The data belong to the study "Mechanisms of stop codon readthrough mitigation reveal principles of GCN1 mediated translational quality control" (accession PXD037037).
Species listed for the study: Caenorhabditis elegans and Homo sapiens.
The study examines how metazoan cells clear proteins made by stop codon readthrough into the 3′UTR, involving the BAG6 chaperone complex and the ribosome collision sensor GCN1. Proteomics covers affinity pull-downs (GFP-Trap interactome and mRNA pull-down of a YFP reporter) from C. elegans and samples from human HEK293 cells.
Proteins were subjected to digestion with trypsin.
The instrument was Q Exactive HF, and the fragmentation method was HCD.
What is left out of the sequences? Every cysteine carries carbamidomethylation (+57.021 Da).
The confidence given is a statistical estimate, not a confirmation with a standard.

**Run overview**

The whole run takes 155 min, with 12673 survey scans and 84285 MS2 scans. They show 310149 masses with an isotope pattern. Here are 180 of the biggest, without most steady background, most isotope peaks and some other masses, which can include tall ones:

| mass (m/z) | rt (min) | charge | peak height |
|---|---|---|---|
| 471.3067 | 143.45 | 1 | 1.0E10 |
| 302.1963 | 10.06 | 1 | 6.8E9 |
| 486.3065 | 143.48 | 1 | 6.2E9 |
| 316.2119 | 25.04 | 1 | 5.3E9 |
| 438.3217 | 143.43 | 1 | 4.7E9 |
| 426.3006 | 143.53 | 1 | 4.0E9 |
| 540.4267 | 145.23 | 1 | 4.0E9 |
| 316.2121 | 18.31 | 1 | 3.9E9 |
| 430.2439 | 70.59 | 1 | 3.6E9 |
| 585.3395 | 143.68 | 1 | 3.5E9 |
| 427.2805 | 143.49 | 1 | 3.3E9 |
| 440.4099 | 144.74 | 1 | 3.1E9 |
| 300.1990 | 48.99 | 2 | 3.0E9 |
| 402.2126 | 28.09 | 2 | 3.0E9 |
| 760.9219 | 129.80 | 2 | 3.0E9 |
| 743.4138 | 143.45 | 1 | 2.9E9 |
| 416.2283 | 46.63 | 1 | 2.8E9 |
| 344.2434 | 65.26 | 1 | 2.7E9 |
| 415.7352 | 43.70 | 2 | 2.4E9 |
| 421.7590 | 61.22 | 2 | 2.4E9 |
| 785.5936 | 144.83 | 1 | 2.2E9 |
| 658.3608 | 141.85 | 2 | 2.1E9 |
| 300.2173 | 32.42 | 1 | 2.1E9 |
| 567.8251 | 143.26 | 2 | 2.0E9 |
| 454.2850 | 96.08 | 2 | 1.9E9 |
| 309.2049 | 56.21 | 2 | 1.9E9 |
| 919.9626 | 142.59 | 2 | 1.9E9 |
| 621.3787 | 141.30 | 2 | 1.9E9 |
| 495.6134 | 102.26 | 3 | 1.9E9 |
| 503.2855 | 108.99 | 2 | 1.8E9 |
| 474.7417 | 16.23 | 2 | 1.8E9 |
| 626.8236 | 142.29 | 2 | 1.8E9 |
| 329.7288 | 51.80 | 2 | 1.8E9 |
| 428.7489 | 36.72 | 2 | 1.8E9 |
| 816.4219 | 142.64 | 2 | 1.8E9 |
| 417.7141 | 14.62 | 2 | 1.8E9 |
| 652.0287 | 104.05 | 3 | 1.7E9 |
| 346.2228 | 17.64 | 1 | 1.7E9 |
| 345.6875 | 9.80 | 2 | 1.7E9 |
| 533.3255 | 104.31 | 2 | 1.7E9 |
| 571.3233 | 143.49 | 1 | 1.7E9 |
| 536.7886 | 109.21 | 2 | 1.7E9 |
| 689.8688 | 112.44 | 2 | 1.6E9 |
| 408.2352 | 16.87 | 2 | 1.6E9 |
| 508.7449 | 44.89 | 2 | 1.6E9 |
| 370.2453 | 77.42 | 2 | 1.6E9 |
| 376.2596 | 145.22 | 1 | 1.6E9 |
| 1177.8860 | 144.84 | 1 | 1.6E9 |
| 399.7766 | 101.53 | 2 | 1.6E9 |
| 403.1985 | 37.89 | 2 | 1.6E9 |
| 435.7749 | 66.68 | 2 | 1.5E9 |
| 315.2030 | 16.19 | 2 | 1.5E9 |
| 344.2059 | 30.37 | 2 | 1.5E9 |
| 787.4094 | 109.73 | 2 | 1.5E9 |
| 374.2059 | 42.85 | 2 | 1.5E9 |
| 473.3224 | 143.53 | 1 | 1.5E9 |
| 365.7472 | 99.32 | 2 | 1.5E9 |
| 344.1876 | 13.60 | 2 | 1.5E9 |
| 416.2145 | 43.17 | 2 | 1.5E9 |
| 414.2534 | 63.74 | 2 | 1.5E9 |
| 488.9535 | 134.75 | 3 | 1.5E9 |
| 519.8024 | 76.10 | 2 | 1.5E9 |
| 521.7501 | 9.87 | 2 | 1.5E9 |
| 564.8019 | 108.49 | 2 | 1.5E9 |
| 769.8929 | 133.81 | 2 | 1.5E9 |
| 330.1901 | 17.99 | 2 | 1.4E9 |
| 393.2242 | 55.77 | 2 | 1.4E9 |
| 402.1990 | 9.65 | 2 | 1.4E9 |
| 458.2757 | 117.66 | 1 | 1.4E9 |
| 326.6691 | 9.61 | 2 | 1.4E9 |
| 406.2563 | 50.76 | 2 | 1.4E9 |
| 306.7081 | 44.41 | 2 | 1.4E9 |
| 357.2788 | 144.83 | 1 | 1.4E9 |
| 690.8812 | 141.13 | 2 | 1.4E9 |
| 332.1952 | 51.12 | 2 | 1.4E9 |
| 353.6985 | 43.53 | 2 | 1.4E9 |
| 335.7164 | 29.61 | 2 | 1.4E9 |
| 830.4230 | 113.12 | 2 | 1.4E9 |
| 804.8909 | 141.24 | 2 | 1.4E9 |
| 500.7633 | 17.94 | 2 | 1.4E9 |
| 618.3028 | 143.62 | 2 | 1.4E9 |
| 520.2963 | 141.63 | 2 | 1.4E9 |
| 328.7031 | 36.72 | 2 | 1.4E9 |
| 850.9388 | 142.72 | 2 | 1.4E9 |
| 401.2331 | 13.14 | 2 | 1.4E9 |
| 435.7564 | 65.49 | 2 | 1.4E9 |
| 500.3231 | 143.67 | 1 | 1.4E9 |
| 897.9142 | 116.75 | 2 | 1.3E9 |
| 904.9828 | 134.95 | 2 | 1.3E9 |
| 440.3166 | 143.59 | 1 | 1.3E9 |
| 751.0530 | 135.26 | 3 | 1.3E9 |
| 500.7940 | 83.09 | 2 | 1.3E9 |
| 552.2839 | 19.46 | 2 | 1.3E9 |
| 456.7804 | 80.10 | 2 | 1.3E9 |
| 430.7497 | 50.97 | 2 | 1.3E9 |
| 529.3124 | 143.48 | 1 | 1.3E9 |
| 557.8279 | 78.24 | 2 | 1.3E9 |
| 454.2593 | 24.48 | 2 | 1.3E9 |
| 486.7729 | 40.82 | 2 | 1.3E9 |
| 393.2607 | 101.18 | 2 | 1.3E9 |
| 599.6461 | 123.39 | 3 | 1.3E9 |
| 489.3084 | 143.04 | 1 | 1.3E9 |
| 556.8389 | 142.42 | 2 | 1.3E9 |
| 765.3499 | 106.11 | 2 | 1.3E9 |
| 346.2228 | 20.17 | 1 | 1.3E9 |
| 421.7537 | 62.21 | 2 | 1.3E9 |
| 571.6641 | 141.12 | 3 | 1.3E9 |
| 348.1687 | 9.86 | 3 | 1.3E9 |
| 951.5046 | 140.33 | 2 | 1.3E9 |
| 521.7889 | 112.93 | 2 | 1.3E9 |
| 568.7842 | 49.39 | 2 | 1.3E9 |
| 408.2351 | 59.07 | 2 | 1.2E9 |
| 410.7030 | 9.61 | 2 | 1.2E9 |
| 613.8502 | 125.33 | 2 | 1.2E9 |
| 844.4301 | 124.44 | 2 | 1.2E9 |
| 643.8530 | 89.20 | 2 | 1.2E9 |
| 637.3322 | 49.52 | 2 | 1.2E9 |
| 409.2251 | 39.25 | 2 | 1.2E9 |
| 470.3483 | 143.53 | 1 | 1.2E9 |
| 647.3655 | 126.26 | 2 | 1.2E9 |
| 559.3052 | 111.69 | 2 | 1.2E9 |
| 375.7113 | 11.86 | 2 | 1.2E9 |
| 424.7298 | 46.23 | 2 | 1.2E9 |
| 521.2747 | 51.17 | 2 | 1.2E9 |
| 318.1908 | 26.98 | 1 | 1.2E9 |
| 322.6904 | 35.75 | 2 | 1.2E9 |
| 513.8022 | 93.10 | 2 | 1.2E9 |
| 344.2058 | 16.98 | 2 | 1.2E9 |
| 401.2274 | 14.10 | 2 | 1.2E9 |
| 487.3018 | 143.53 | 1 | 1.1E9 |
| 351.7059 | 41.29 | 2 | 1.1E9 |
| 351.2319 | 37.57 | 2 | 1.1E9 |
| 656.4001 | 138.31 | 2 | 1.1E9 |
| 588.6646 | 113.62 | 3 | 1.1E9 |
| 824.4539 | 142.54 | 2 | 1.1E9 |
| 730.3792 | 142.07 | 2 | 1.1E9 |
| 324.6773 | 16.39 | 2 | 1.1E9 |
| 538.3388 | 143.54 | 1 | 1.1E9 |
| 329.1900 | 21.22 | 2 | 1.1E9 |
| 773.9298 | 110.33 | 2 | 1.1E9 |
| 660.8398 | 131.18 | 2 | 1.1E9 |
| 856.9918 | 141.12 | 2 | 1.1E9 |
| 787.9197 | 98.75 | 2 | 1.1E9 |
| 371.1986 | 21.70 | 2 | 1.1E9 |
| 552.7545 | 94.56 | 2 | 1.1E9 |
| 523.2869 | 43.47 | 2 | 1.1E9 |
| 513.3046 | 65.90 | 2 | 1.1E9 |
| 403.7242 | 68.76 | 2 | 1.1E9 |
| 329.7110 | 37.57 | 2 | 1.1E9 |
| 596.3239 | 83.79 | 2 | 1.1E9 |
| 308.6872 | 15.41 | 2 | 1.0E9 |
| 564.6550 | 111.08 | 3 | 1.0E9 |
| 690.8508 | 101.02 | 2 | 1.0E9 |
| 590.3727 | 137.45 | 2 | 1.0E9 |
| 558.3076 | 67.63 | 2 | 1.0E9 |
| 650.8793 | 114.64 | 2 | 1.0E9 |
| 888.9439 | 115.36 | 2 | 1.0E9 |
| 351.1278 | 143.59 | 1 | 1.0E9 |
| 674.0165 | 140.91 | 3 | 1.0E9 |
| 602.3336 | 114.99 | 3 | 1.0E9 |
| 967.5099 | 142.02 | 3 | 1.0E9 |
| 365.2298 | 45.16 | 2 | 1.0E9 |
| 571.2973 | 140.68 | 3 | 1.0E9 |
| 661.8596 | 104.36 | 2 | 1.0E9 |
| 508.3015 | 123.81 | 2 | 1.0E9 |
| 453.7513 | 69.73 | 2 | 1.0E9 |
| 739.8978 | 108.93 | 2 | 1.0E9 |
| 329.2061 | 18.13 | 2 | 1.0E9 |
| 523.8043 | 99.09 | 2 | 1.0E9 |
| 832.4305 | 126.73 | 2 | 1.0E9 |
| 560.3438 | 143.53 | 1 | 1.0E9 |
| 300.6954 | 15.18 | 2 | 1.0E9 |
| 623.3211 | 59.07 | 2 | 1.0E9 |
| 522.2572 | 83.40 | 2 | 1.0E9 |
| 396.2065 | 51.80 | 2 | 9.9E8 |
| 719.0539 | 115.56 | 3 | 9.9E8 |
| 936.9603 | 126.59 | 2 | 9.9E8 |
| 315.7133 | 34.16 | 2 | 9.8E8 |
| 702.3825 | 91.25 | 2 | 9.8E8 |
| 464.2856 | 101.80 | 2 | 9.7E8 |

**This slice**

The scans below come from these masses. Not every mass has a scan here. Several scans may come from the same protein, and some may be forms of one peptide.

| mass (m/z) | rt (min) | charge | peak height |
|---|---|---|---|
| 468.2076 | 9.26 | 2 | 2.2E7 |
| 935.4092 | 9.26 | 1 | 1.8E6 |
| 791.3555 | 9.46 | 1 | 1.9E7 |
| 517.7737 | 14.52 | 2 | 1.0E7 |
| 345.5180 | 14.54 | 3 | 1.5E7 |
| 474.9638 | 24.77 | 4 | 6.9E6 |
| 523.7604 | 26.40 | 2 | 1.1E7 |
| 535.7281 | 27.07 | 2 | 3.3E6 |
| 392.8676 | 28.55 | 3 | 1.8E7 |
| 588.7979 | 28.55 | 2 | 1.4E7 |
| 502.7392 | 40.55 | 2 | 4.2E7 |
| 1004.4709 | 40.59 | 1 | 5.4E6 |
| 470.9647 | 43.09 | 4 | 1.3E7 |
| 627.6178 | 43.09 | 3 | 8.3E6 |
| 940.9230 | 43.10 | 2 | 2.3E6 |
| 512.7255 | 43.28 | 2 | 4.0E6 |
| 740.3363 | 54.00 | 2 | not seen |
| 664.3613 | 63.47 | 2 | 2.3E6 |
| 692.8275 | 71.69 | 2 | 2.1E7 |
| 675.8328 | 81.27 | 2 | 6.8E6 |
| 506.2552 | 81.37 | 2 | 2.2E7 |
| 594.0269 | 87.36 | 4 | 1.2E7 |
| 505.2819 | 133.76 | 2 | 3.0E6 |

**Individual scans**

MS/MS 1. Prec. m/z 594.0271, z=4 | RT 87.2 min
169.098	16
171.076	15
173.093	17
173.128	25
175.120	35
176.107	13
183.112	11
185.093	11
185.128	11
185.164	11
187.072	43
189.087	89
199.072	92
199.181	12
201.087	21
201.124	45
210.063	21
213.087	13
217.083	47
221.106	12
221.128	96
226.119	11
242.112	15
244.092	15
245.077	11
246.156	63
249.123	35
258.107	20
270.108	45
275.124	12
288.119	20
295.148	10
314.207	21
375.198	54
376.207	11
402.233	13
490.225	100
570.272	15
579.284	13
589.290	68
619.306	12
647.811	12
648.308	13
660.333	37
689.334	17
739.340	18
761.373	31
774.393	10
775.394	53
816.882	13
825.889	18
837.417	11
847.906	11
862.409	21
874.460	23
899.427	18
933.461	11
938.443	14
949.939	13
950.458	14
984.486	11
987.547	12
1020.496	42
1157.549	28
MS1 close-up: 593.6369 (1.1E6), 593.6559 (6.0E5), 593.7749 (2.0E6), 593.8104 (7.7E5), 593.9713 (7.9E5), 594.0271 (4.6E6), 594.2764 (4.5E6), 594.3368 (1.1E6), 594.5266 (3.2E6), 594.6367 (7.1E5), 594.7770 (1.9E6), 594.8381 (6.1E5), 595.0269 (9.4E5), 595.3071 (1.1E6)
Sequence: DTAGETFENIHHSATTAVDEAR isolated at M+1
Reliability: confident, 99%
From: Plant Late Embryo Abundant (LEA) related (lea-1, H2FLL1)
Assignments:
ion	m/z
y1	175.120
y2	246.156
y3	375.198
y4	490.225
y5	589.290
y5++	295.148
y6	660.333
y7	761.373
y8	862.409
y9	933.461
y10	1020.496
y11	1157.549
y11++	579.284
y12++	647.811
y15++	825.889
y16++	899.427
y17++	949.939
b2	217.083
b3	288.119
y11-H2O++	570.272
y15-H2O++	816.882
b2-H2O	199.072
b3-H2O	270.108
a2	189.087
internal TA	173.093
internal GE	187.072
internal EA	201.087
internal TF-CO	221.128
internal EN	244.092
internal DE	245.077
internal TF	249.123
internal AGE	258.107
internal HH	275.124
y12++ isotope	648.308

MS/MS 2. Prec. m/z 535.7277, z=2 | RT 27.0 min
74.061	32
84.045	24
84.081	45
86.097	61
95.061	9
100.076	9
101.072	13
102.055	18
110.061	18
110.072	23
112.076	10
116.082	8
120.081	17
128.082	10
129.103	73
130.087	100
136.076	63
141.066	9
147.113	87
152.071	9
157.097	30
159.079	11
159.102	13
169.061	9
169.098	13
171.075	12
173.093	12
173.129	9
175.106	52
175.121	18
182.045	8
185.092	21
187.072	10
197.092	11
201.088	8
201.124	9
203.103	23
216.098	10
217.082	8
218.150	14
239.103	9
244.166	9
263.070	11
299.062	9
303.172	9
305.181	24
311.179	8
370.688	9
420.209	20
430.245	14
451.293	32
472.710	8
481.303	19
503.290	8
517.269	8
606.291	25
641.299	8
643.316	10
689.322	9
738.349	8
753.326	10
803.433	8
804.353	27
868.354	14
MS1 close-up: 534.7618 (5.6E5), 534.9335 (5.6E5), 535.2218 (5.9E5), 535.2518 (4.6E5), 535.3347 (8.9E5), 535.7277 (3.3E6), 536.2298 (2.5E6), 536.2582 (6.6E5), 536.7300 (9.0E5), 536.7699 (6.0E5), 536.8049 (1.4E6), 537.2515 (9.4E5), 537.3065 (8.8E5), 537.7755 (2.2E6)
Sequence: TTDM[Oxidation]WDSAK
Reliability: confident, 99%
From: Plant Late Embryo Abundant (LEA) related (lea-1, H2FLL1)
Assignments:
ion	m/z
y1	147.113
y2	218.150
y3	305.181
y4	420.209
y5	606.291
y6	753.326
y7	868.354
b2	203.103
y1-H2O	129.103
y1-NH3	130.087
y2-NH3	201.124
y6-CH4SO	689.322
y7-CH4SO	804.353
b2-H2O	185.092
a1	74.061
a2	175.106
imm. K-NH3	84.081

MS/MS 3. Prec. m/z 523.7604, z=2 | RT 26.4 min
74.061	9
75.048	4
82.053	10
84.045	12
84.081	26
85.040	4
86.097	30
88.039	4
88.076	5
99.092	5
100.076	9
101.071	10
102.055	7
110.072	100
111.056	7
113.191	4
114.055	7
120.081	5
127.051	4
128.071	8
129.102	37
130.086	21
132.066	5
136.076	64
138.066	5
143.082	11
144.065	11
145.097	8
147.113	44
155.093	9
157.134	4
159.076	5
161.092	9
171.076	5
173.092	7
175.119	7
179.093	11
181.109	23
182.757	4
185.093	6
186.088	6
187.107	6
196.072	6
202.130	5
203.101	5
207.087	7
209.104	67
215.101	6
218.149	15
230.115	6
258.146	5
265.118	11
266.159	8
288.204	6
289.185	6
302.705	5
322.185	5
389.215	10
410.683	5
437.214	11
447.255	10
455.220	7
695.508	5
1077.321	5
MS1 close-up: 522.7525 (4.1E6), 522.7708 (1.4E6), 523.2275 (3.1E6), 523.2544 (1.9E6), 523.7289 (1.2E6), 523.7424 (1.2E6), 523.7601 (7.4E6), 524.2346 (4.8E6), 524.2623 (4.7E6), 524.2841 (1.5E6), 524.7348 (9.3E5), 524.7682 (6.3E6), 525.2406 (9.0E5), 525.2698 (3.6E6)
Sequence: none found

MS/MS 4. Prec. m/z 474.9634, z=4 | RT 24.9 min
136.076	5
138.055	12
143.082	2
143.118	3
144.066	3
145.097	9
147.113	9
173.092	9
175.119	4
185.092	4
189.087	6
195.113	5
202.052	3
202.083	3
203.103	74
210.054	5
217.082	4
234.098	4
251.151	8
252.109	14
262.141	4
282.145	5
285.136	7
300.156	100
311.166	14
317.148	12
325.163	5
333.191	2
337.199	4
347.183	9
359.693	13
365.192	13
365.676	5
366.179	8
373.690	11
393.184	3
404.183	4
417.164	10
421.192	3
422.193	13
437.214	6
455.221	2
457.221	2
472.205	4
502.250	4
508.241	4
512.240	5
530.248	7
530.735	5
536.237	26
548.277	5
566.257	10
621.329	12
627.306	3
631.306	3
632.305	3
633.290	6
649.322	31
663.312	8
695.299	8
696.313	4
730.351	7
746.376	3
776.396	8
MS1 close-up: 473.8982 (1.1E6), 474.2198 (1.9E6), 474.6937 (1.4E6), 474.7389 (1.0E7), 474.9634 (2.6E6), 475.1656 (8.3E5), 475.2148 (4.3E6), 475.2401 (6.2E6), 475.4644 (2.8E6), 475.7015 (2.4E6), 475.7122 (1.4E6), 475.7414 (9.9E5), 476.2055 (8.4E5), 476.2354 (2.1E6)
Sequence: LHDAEEAASNYM[Oxidation]HGAHK
Reliability: probable, 90%
From: Plant Late Embryo Abundant (LEA) related (lea-1, H2FLL1)
Assignments:
ion	m/z
y1	147.113
y9++	530.735
b2	251.151
b3	366.179
b4	437.214
b5	566.257
b6	695.299
y3-H2O	337.199
imm. Y	136.076

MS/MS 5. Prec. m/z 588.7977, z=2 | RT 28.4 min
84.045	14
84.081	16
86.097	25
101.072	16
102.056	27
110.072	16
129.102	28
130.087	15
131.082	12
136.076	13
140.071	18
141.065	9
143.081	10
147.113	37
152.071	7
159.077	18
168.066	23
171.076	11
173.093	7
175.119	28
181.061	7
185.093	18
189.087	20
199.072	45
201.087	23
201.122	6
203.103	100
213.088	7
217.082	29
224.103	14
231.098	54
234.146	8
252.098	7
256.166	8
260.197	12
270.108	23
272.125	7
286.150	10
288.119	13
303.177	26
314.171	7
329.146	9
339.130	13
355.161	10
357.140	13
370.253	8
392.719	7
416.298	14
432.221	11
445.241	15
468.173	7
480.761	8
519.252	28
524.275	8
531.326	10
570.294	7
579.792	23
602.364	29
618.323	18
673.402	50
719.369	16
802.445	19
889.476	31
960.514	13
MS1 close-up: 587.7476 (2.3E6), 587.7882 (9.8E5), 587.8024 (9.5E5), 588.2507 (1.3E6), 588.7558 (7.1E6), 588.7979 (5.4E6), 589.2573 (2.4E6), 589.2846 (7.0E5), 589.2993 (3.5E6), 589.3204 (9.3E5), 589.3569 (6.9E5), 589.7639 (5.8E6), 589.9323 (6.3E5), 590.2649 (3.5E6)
Sequence: ESASEAADRLK
Reliability: confident, 99%
From: Plant Late Embryo Abundant (LEA) related (lea-1, H2FLL1)
Assignments:
ion	m/z
y1	147.113
y2	260.197
y3	416.298
y4	531.326
y5	602.364
y6	673.402
y7	802.445
y8	889.476
y8++	445.241
y9	960.514
y9++	480.761
y10++	524.275
b2	217.082
b3	288.119
y1-H2O	129.102
y1-NH3	130.087
y7-H2O++	392.719
b2-H2O	199.072
b3-H2O	270.108
b4-H2O	357.140
a1	102.056
a2	189.087
precursor-H2O++	579.792
internal SA-CO	131.082
internal SA-H2O	141.065
internal AA	143.081
internal SA	159.077
internal EA-CO	173.093
internal EA	201.087
internal EAA	272.125
imm. E-H2O	84.045
imm. K-NH3	84.081
imm. L/I	86.097

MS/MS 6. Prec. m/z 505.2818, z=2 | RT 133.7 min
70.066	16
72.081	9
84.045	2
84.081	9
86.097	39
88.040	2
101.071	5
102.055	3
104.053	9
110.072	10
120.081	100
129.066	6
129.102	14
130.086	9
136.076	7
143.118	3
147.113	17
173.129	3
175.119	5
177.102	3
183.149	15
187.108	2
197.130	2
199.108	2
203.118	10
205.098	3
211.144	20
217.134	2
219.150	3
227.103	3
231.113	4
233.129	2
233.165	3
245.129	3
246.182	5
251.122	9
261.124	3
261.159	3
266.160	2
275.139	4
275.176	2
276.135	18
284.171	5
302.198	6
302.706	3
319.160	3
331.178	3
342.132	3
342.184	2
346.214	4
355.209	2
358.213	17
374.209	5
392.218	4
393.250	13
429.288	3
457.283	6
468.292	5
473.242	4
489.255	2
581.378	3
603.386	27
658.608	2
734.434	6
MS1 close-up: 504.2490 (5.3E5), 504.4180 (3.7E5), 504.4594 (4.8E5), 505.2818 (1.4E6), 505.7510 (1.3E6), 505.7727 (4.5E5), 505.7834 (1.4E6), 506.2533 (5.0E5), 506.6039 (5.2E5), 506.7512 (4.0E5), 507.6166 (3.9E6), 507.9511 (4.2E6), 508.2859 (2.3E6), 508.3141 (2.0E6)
Sequence: AGFMPIFVK
Reliability: confident, 99%
From: 28S ribosomal protein S18c, mitochondrial (mrps-18.c, Q22483)
Assignments:
ion	m/z
y1	147.113
y2	246.182
y3	393.250
y5	603.386
y5++	302.198
y6	734.434
b2	129.066
b3	276.135
y1-H2O	129.102
y1-NH3	130.086
a2	101.071
internal GF-CO	177.102
internal PI-CO	183.149
internal GF	205.098
internal PI	211.144
internal IF-CO	233.165
internal IF	261.159
internal MPI	342.184
internal PIF	358.213
internal PIFV	457.283
internal FMPI	489.255
imm. P	70.066
imm. V	72.081
imm. K-NH3	84.081
imm. L/I	86.097
imm. M	104.053
imm. F	120.081

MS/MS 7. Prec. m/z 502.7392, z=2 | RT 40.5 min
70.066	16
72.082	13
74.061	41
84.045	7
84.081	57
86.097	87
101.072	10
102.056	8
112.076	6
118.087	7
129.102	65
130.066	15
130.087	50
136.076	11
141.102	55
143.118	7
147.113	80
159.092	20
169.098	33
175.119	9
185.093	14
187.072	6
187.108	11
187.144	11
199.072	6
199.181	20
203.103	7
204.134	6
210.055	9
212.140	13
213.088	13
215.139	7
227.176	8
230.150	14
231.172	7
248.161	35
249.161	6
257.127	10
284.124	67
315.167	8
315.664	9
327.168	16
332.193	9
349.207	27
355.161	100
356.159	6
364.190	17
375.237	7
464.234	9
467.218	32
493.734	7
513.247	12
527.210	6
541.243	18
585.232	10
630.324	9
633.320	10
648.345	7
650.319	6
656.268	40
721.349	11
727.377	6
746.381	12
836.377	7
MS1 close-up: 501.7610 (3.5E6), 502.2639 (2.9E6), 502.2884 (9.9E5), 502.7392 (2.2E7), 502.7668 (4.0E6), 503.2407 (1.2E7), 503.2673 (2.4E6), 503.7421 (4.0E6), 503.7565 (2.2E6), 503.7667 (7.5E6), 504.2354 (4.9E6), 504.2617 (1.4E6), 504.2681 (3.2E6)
Sequence: [Delta:H(2)C(2)]-AADAWDTTK
Reliability: probable, 90%
From: Plant Late Embryo Abundant (LEA) related (lea-1, H2FLL1)
Assignments:
ion	m/z
y1	147.113
y2	248.161
y3	349.207
y4	464.234
y5	650.319
y6	721.349
y7	836.377
b2	169.098
b3	284.124
b4	355.161
b5	541.243
b6	656.268
y1-H2O	129.102
y1-NH3	130.087
y2-H2O	230.150
a1	70.066
a2	141.102
a4	327.168
a5	513.247
precursor-H2O++	493.734
internal TT-H2O	185.093
internal AD	187.072
internal TT	203.103
imm. T	74.061
imm. K-NH3	84.081
imm. W	159.092

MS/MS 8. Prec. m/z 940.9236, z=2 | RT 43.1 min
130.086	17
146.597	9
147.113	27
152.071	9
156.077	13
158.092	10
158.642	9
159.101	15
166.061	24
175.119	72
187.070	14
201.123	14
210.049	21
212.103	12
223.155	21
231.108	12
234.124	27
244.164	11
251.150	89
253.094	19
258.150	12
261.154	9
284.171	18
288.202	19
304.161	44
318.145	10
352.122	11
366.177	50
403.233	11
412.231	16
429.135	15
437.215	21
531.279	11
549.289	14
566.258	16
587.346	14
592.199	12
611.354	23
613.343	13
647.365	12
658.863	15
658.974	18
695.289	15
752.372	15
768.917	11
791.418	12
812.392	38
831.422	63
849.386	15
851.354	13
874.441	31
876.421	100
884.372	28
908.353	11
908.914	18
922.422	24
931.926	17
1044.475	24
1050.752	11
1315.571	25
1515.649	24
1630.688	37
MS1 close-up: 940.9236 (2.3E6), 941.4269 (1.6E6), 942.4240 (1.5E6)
Compared with scan 4, the neutral mass is about 15.99 Da lighter. Recurring here: scan 4's b2, b3, b4, b5, b6 and y1.
Sequence: LHDAEEAASNYMHGAHK
Reliability: confident, 99%
From: Plant Late Embryo Abundant (LEA) related (lea-1, H2FLL1)
Assignments:
ion	m/z
y1	147.113
y2	284.171
y4	412.231
y5	549.289
y9	1044.475
y12	1315.571
y14	1515.649
y15	1630.688
y16++	884.372
b2	251.150
b3	366.177
b4	437.215
b5	566.258
b6	695.289
y1-NH3	130.086
a2	223.155
precursor-H2O++	931.926

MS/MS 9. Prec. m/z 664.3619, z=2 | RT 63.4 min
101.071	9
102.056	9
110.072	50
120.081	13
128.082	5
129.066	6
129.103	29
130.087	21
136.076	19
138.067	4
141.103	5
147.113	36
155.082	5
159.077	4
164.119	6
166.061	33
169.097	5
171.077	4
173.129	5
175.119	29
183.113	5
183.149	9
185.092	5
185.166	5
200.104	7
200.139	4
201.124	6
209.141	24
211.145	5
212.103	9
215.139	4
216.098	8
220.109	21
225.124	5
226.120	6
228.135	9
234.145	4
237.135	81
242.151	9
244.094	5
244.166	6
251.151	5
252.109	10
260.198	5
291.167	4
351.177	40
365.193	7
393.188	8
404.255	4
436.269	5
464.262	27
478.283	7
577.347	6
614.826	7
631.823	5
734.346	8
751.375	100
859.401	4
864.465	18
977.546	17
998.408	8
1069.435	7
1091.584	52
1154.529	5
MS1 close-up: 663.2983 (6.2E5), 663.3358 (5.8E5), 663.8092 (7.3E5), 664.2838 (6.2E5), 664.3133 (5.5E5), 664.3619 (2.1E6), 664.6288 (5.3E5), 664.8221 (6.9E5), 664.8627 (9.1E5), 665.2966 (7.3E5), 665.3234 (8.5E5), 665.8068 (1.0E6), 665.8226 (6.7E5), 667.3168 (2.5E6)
Sequence: VHNLIPAGYSTR
Reliability: confident, 99%
From: Large ribosomal subunit protein uL2 C-terminal domain-containing protein (mrpl-2, O45110)
Assignments:
ion	m/z
y1	175.119
y7	751.375
y8	864.465
y9	977.546
y10	1091.584
y11++	614.826
b2	237.135
b3	351.177
b4	464.262
b5	577.347
y7-NH3	734.346
a2	209.141
a4	436.269
internal AG-CO	101.071
internal AG	129.066
internal PA-CO	141.103
internal PA	169.097
internal IP-CO	183.149
internal NL-CO	200.139
internal IP	211.145
internal PAG	226.120
internal NL	228.135
internal HN	252.109
internal HNL	365.193
imm. H	110.072
imm. Y	136.076

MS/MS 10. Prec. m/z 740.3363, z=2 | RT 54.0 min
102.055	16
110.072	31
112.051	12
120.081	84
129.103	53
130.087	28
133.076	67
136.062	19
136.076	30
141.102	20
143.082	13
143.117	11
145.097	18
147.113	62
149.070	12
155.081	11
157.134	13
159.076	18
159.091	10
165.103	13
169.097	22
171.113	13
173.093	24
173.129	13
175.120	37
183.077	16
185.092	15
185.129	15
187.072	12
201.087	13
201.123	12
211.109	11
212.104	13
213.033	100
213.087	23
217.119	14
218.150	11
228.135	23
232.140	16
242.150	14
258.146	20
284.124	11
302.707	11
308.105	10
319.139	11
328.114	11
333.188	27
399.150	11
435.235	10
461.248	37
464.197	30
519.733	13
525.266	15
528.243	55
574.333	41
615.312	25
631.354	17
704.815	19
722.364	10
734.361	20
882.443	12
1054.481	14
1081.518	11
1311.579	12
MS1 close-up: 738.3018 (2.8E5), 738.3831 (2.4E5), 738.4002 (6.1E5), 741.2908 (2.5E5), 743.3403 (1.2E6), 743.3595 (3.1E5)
Sequence: APDN[Deamidated]GGDVEVTNYK
Reliability: likely, 80%
From: Tyrosine--tRNA ligase (yars-1, G5ED95), if the peptide is right
Assignments:
ion	m/z
y1	147.113
y4	525.266
y10	1081.518
y12	1311.579
y13++	704.815
b2	169.097
b3	284.124
b4	399.150
y1-H2O	129.103
y1-NH3	130.087
a2	141.102
imm. E	102.055
imm. Y	136.076

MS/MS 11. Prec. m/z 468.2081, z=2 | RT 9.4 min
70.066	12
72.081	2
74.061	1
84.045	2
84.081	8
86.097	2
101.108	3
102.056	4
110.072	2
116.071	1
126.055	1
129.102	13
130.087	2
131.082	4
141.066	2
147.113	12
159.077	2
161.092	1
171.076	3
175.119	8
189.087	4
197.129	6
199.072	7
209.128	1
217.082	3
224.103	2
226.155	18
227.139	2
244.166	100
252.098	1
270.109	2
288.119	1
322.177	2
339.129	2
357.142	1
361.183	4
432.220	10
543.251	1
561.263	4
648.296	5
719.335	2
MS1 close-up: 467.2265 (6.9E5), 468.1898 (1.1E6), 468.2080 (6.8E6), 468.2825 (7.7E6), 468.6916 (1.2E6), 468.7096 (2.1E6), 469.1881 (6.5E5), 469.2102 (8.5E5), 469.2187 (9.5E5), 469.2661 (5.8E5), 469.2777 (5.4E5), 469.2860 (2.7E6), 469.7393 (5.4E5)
Relative to scan 5, the neutral mass is about 241.18 Da lighter. The peaks in common include that scan's b2 and b3. Moved by the same mass: scan 5's y3 to 175.119 (y1 here), y5 to 361.183 (y3 here), y6 to 432.220 (y4 here), y7 to 561.263 (y5 here), y8 to 648.296 (y6 here).
Sequence: ESASEAADR
Reliability: confident, 99%
From: Plant Late Embryo Abundant (LEA) related (lea-1, H2FLL1)
Assignments:
ion	m/z
y1	175.119
y3	361.183
y4	432.220
y5	561.263
y6	648.296
y7	719.335
b2	217.082
b3	288.119
y5-H2O	543.251
b2-H2O	199.072
b3-H2O	270.109
b4-H2O	357.142
a1	102.056
a2	189.087
imm. E-H2O	84.045

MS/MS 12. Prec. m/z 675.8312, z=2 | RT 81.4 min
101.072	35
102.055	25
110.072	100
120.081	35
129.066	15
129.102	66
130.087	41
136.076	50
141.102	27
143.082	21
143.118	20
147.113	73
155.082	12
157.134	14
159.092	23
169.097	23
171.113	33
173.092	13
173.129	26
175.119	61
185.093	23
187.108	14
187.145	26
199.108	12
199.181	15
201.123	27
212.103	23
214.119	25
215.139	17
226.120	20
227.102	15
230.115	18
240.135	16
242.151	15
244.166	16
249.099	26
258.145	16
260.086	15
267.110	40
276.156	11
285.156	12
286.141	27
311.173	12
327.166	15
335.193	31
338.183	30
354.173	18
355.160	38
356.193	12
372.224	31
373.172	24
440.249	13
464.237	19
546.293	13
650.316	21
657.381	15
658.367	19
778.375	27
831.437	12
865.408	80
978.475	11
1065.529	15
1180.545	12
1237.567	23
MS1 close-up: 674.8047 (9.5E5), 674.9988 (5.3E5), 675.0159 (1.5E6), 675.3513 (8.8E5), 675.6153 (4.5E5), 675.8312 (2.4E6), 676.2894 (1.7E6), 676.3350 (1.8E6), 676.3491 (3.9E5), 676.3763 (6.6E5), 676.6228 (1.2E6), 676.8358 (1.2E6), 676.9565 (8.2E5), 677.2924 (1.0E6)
Sequence: IGDSISGAWESTK
Reliability: confident, 99%
From: Plant Late Embryo Abundant (LEA) related (lea-1, H2FLL1)
Assignments:
ion	m/z
y1	147.113
y3	335.193
y4	464.237
y5	650.316
y7	778.375
y8	865.408
y10	1065.529
y11	1180.545
y12	1237.567
b2	171.113
b3	286.141
b4	373.172
y1-H2O	129.102
y1-NH3	130.087
b4-H2O	355.160
a2	143.118
a3	258.145
internal GDS	260.086
imm. E	102.055
imm. W	159.092

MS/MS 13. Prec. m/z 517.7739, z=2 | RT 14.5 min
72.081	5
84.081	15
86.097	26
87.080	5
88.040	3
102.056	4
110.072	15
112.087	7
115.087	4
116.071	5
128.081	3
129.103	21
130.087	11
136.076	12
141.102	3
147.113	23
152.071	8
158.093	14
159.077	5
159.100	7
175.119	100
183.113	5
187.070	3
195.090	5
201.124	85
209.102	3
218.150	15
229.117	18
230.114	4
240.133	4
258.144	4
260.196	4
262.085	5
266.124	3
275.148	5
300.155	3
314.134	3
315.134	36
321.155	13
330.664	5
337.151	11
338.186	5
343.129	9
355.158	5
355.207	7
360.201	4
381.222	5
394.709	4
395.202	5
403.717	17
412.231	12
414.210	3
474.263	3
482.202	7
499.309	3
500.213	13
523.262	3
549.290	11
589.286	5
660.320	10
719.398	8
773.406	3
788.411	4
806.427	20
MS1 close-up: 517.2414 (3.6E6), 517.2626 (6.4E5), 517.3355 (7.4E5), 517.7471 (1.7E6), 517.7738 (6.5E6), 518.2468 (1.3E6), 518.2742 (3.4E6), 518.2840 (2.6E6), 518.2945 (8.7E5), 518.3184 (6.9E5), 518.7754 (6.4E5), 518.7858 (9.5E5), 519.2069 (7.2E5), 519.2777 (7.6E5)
Sequence: DLSGLHGHAK
Reliability: confident, 99%
From: Large ribosomal subunit protein uL2 C-terminal domain-containing protein (mrpl-2, O45110)
Assignments:
ion	m/z
y1	147.113
y2	218.150
y3	355.207
y4	412.231
y5	549.290
y5++	275.148
y7	719.398
y7++	360.201
y8	806.427
y8++	403.717
b2	229.117
y1-H2O	129.103
y1-NH3	130.087
y3-NH3	338.186
y4-NH3	395.202
y8-H2O	788.411
y8-H2O++	394.709
b4-H2O	355.158
a1	88.040
a2	201.124
internal HG	195.090
internal HA	209.102
internal LSG-H2O	240.133
internal LSG	258.144
internal GHA	266.124
imm. K-NH3	84.081
imm. L/I	86.097
imm. H	110.072

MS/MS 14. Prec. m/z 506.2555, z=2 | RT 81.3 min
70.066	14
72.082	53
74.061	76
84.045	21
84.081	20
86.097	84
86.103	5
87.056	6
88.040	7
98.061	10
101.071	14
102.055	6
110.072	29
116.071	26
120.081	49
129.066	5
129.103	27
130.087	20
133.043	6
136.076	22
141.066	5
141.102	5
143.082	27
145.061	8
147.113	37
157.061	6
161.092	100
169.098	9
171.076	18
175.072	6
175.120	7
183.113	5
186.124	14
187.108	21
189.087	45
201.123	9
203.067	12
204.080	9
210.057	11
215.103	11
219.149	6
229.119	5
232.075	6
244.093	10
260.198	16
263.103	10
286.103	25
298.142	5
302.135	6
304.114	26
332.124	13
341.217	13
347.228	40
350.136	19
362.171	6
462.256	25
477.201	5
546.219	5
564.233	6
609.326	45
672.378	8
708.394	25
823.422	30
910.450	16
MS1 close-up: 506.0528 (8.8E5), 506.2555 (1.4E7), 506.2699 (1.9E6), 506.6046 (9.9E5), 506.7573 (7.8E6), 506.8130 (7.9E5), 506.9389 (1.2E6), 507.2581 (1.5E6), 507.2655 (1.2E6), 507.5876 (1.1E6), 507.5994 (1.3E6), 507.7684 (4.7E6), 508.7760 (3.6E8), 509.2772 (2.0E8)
Sequence: TSDVFDSLK
Reliability: confident, 99%
From: Plant Late Embryo Abundant (LEA) related (lea-1, H2FLL1)
Assignments:
ion	m/z
y1	147.113
y2	260.198
y3	347.228
y4	462.256
y5	609.326
y6	708.394
y7	823.422
y8	910.450
b2	189.087
b3	304.114
y1-H2O	129.103
y1-NH3	130.087
b2-H2O	171.076
b3-H2O	286.103
a1	74.061
a2	161.092
internal SD-CO	175.072
internal SL-H2O	183.113
internal DV-CO	187.108
internal SL	201.123
internal SD	203.067
internal DV	215.103
internal FD	263.103
internal SDV	302.135
internal FDS-H2O	332.124
internal FDS	350.136
internal DVF	362.171
internal DVFD	477.201
imm. V	72.082
imm. K-NH3	84.081
imm. L/I	86.097
imm. D	88.040
imm. F	120.081

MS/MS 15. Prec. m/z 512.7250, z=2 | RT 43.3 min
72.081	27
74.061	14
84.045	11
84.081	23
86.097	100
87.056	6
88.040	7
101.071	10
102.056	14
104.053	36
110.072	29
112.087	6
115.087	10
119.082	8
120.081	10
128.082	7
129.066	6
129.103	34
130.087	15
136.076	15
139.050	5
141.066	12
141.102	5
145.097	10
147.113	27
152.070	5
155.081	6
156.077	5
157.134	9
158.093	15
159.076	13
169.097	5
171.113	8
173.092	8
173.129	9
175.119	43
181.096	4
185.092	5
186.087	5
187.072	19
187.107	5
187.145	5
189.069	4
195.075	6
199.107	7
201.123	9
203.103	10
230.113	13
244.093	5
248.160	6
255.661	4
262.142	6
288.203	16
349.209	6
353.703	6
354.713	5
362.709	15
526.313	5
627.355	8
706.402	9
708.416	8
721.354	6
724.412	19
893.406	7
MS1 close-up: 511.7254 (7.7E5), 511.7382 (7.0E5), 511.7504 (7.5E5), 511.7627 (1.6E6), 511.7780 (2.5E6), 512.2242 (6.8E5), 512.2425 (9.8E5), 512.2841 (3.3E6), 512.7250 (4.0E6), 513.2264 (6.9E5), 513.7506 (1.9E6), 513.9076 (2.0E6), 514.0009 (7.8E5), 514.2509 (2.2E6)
Sequence: MGDAWDTTK
Reliability: probable, 90%
From: Plant Late Embryo Abundant (LEA) related (lea-1, H2FLL1)
Assignments:
ion	m/z
y1	147.113
y2	248.160
y3	349.209
y6	721.354
y8	893.406
b2	189.069
y1-H2O	129.103
y1-NH3	130.087
imm. T	74.061
imm. K-NH3	84.081
imm. D	88.040
imm. M	104.053

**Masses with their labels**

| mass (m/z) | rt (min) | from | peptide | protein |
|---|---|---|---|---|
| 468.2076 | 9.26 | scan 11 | ESASEAADR | lea-1 |
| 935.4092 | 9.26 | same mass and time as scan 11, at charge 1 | ESASEAADR | lea-1 |
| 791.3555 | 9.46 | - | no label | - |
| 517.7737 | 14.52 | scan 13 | DLSGLHGHAK | mrpl-2 |
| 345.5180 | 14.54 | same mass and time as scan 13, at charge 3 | DLSGLHGHAK | mrpl-2 |
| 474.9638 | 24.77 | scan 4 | LHDAEEAASNYM[Oxidation]HGAHK | lea-1 |
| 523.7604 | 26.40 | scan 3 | no label | - |
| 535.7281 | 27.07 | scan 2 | TTDM[Oxidation]WDSAK | lea-1 |
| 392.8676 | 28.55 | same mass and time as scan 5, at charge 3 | ESASEAADRLK | lea-1 |
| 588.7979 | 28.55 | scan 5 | ESASEAADRLK | lea-1 |
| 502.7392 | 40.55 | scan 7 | [Delta:H(2)C(2)]-AADAWDTTK | lea-1 |
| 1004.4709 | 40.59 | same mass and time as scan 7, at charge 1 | [Delta:H(2)C(2)]-AADAWDTTK | lea-1 |
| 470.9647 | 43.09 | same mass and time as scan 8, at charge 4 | LHDAEEAASNYMHGAHK | lea-1 |
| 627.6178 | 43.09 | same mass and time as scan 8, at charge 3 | LHDAEEAASNYMHGAHK | lea-1 |
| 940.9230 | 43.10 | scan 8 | LHDAEEAASNYMHGAHK | lea-1 |
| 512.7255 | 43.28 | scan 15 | MGDAWDTTK | lea-1 |
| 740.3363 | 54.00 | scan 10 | APDN[Deamidated]GGDVEVTNYK (uncertain) | yars-1, if the peptide is right |
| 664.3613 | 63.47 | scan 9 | VHNLIPAGYSTR | mrpl-2 |
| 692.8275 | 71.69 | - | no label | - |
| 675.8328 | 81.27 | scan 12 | IGDSISGAWESTK | lea-1 |
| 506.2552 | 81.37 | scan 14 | TSDVFDSLK | lea-1 |
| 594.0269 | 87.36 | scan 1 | DTAGETFENIHHSATTAVDEAR isolated at M+1 | lea-1 |
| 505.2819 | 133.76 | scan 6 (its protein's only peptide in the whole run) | AGFMPIFVK | mrps-18.c (rests on one peptide) |

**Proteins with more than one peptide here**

- Scans 1, 2, 4, 5, 7, 8, 11, 12, 14 and 15: 9 peptides of Plant Late Embryo Abundant (LEA) related (lea-1, H2FLL1). These scans cover residues 218-228, 413-421, 507-519, 602-610, 839-847, 970-978, 1142-1163 and 1239-1255 of its 1397 residues.
- Scans 9 and 13: 2 peptides of Large ribosomal subunit protein uL2 C-terminal domain-containing protein (mrpl-2, O45110). These scans cover residues 296-317 of its 321 residues.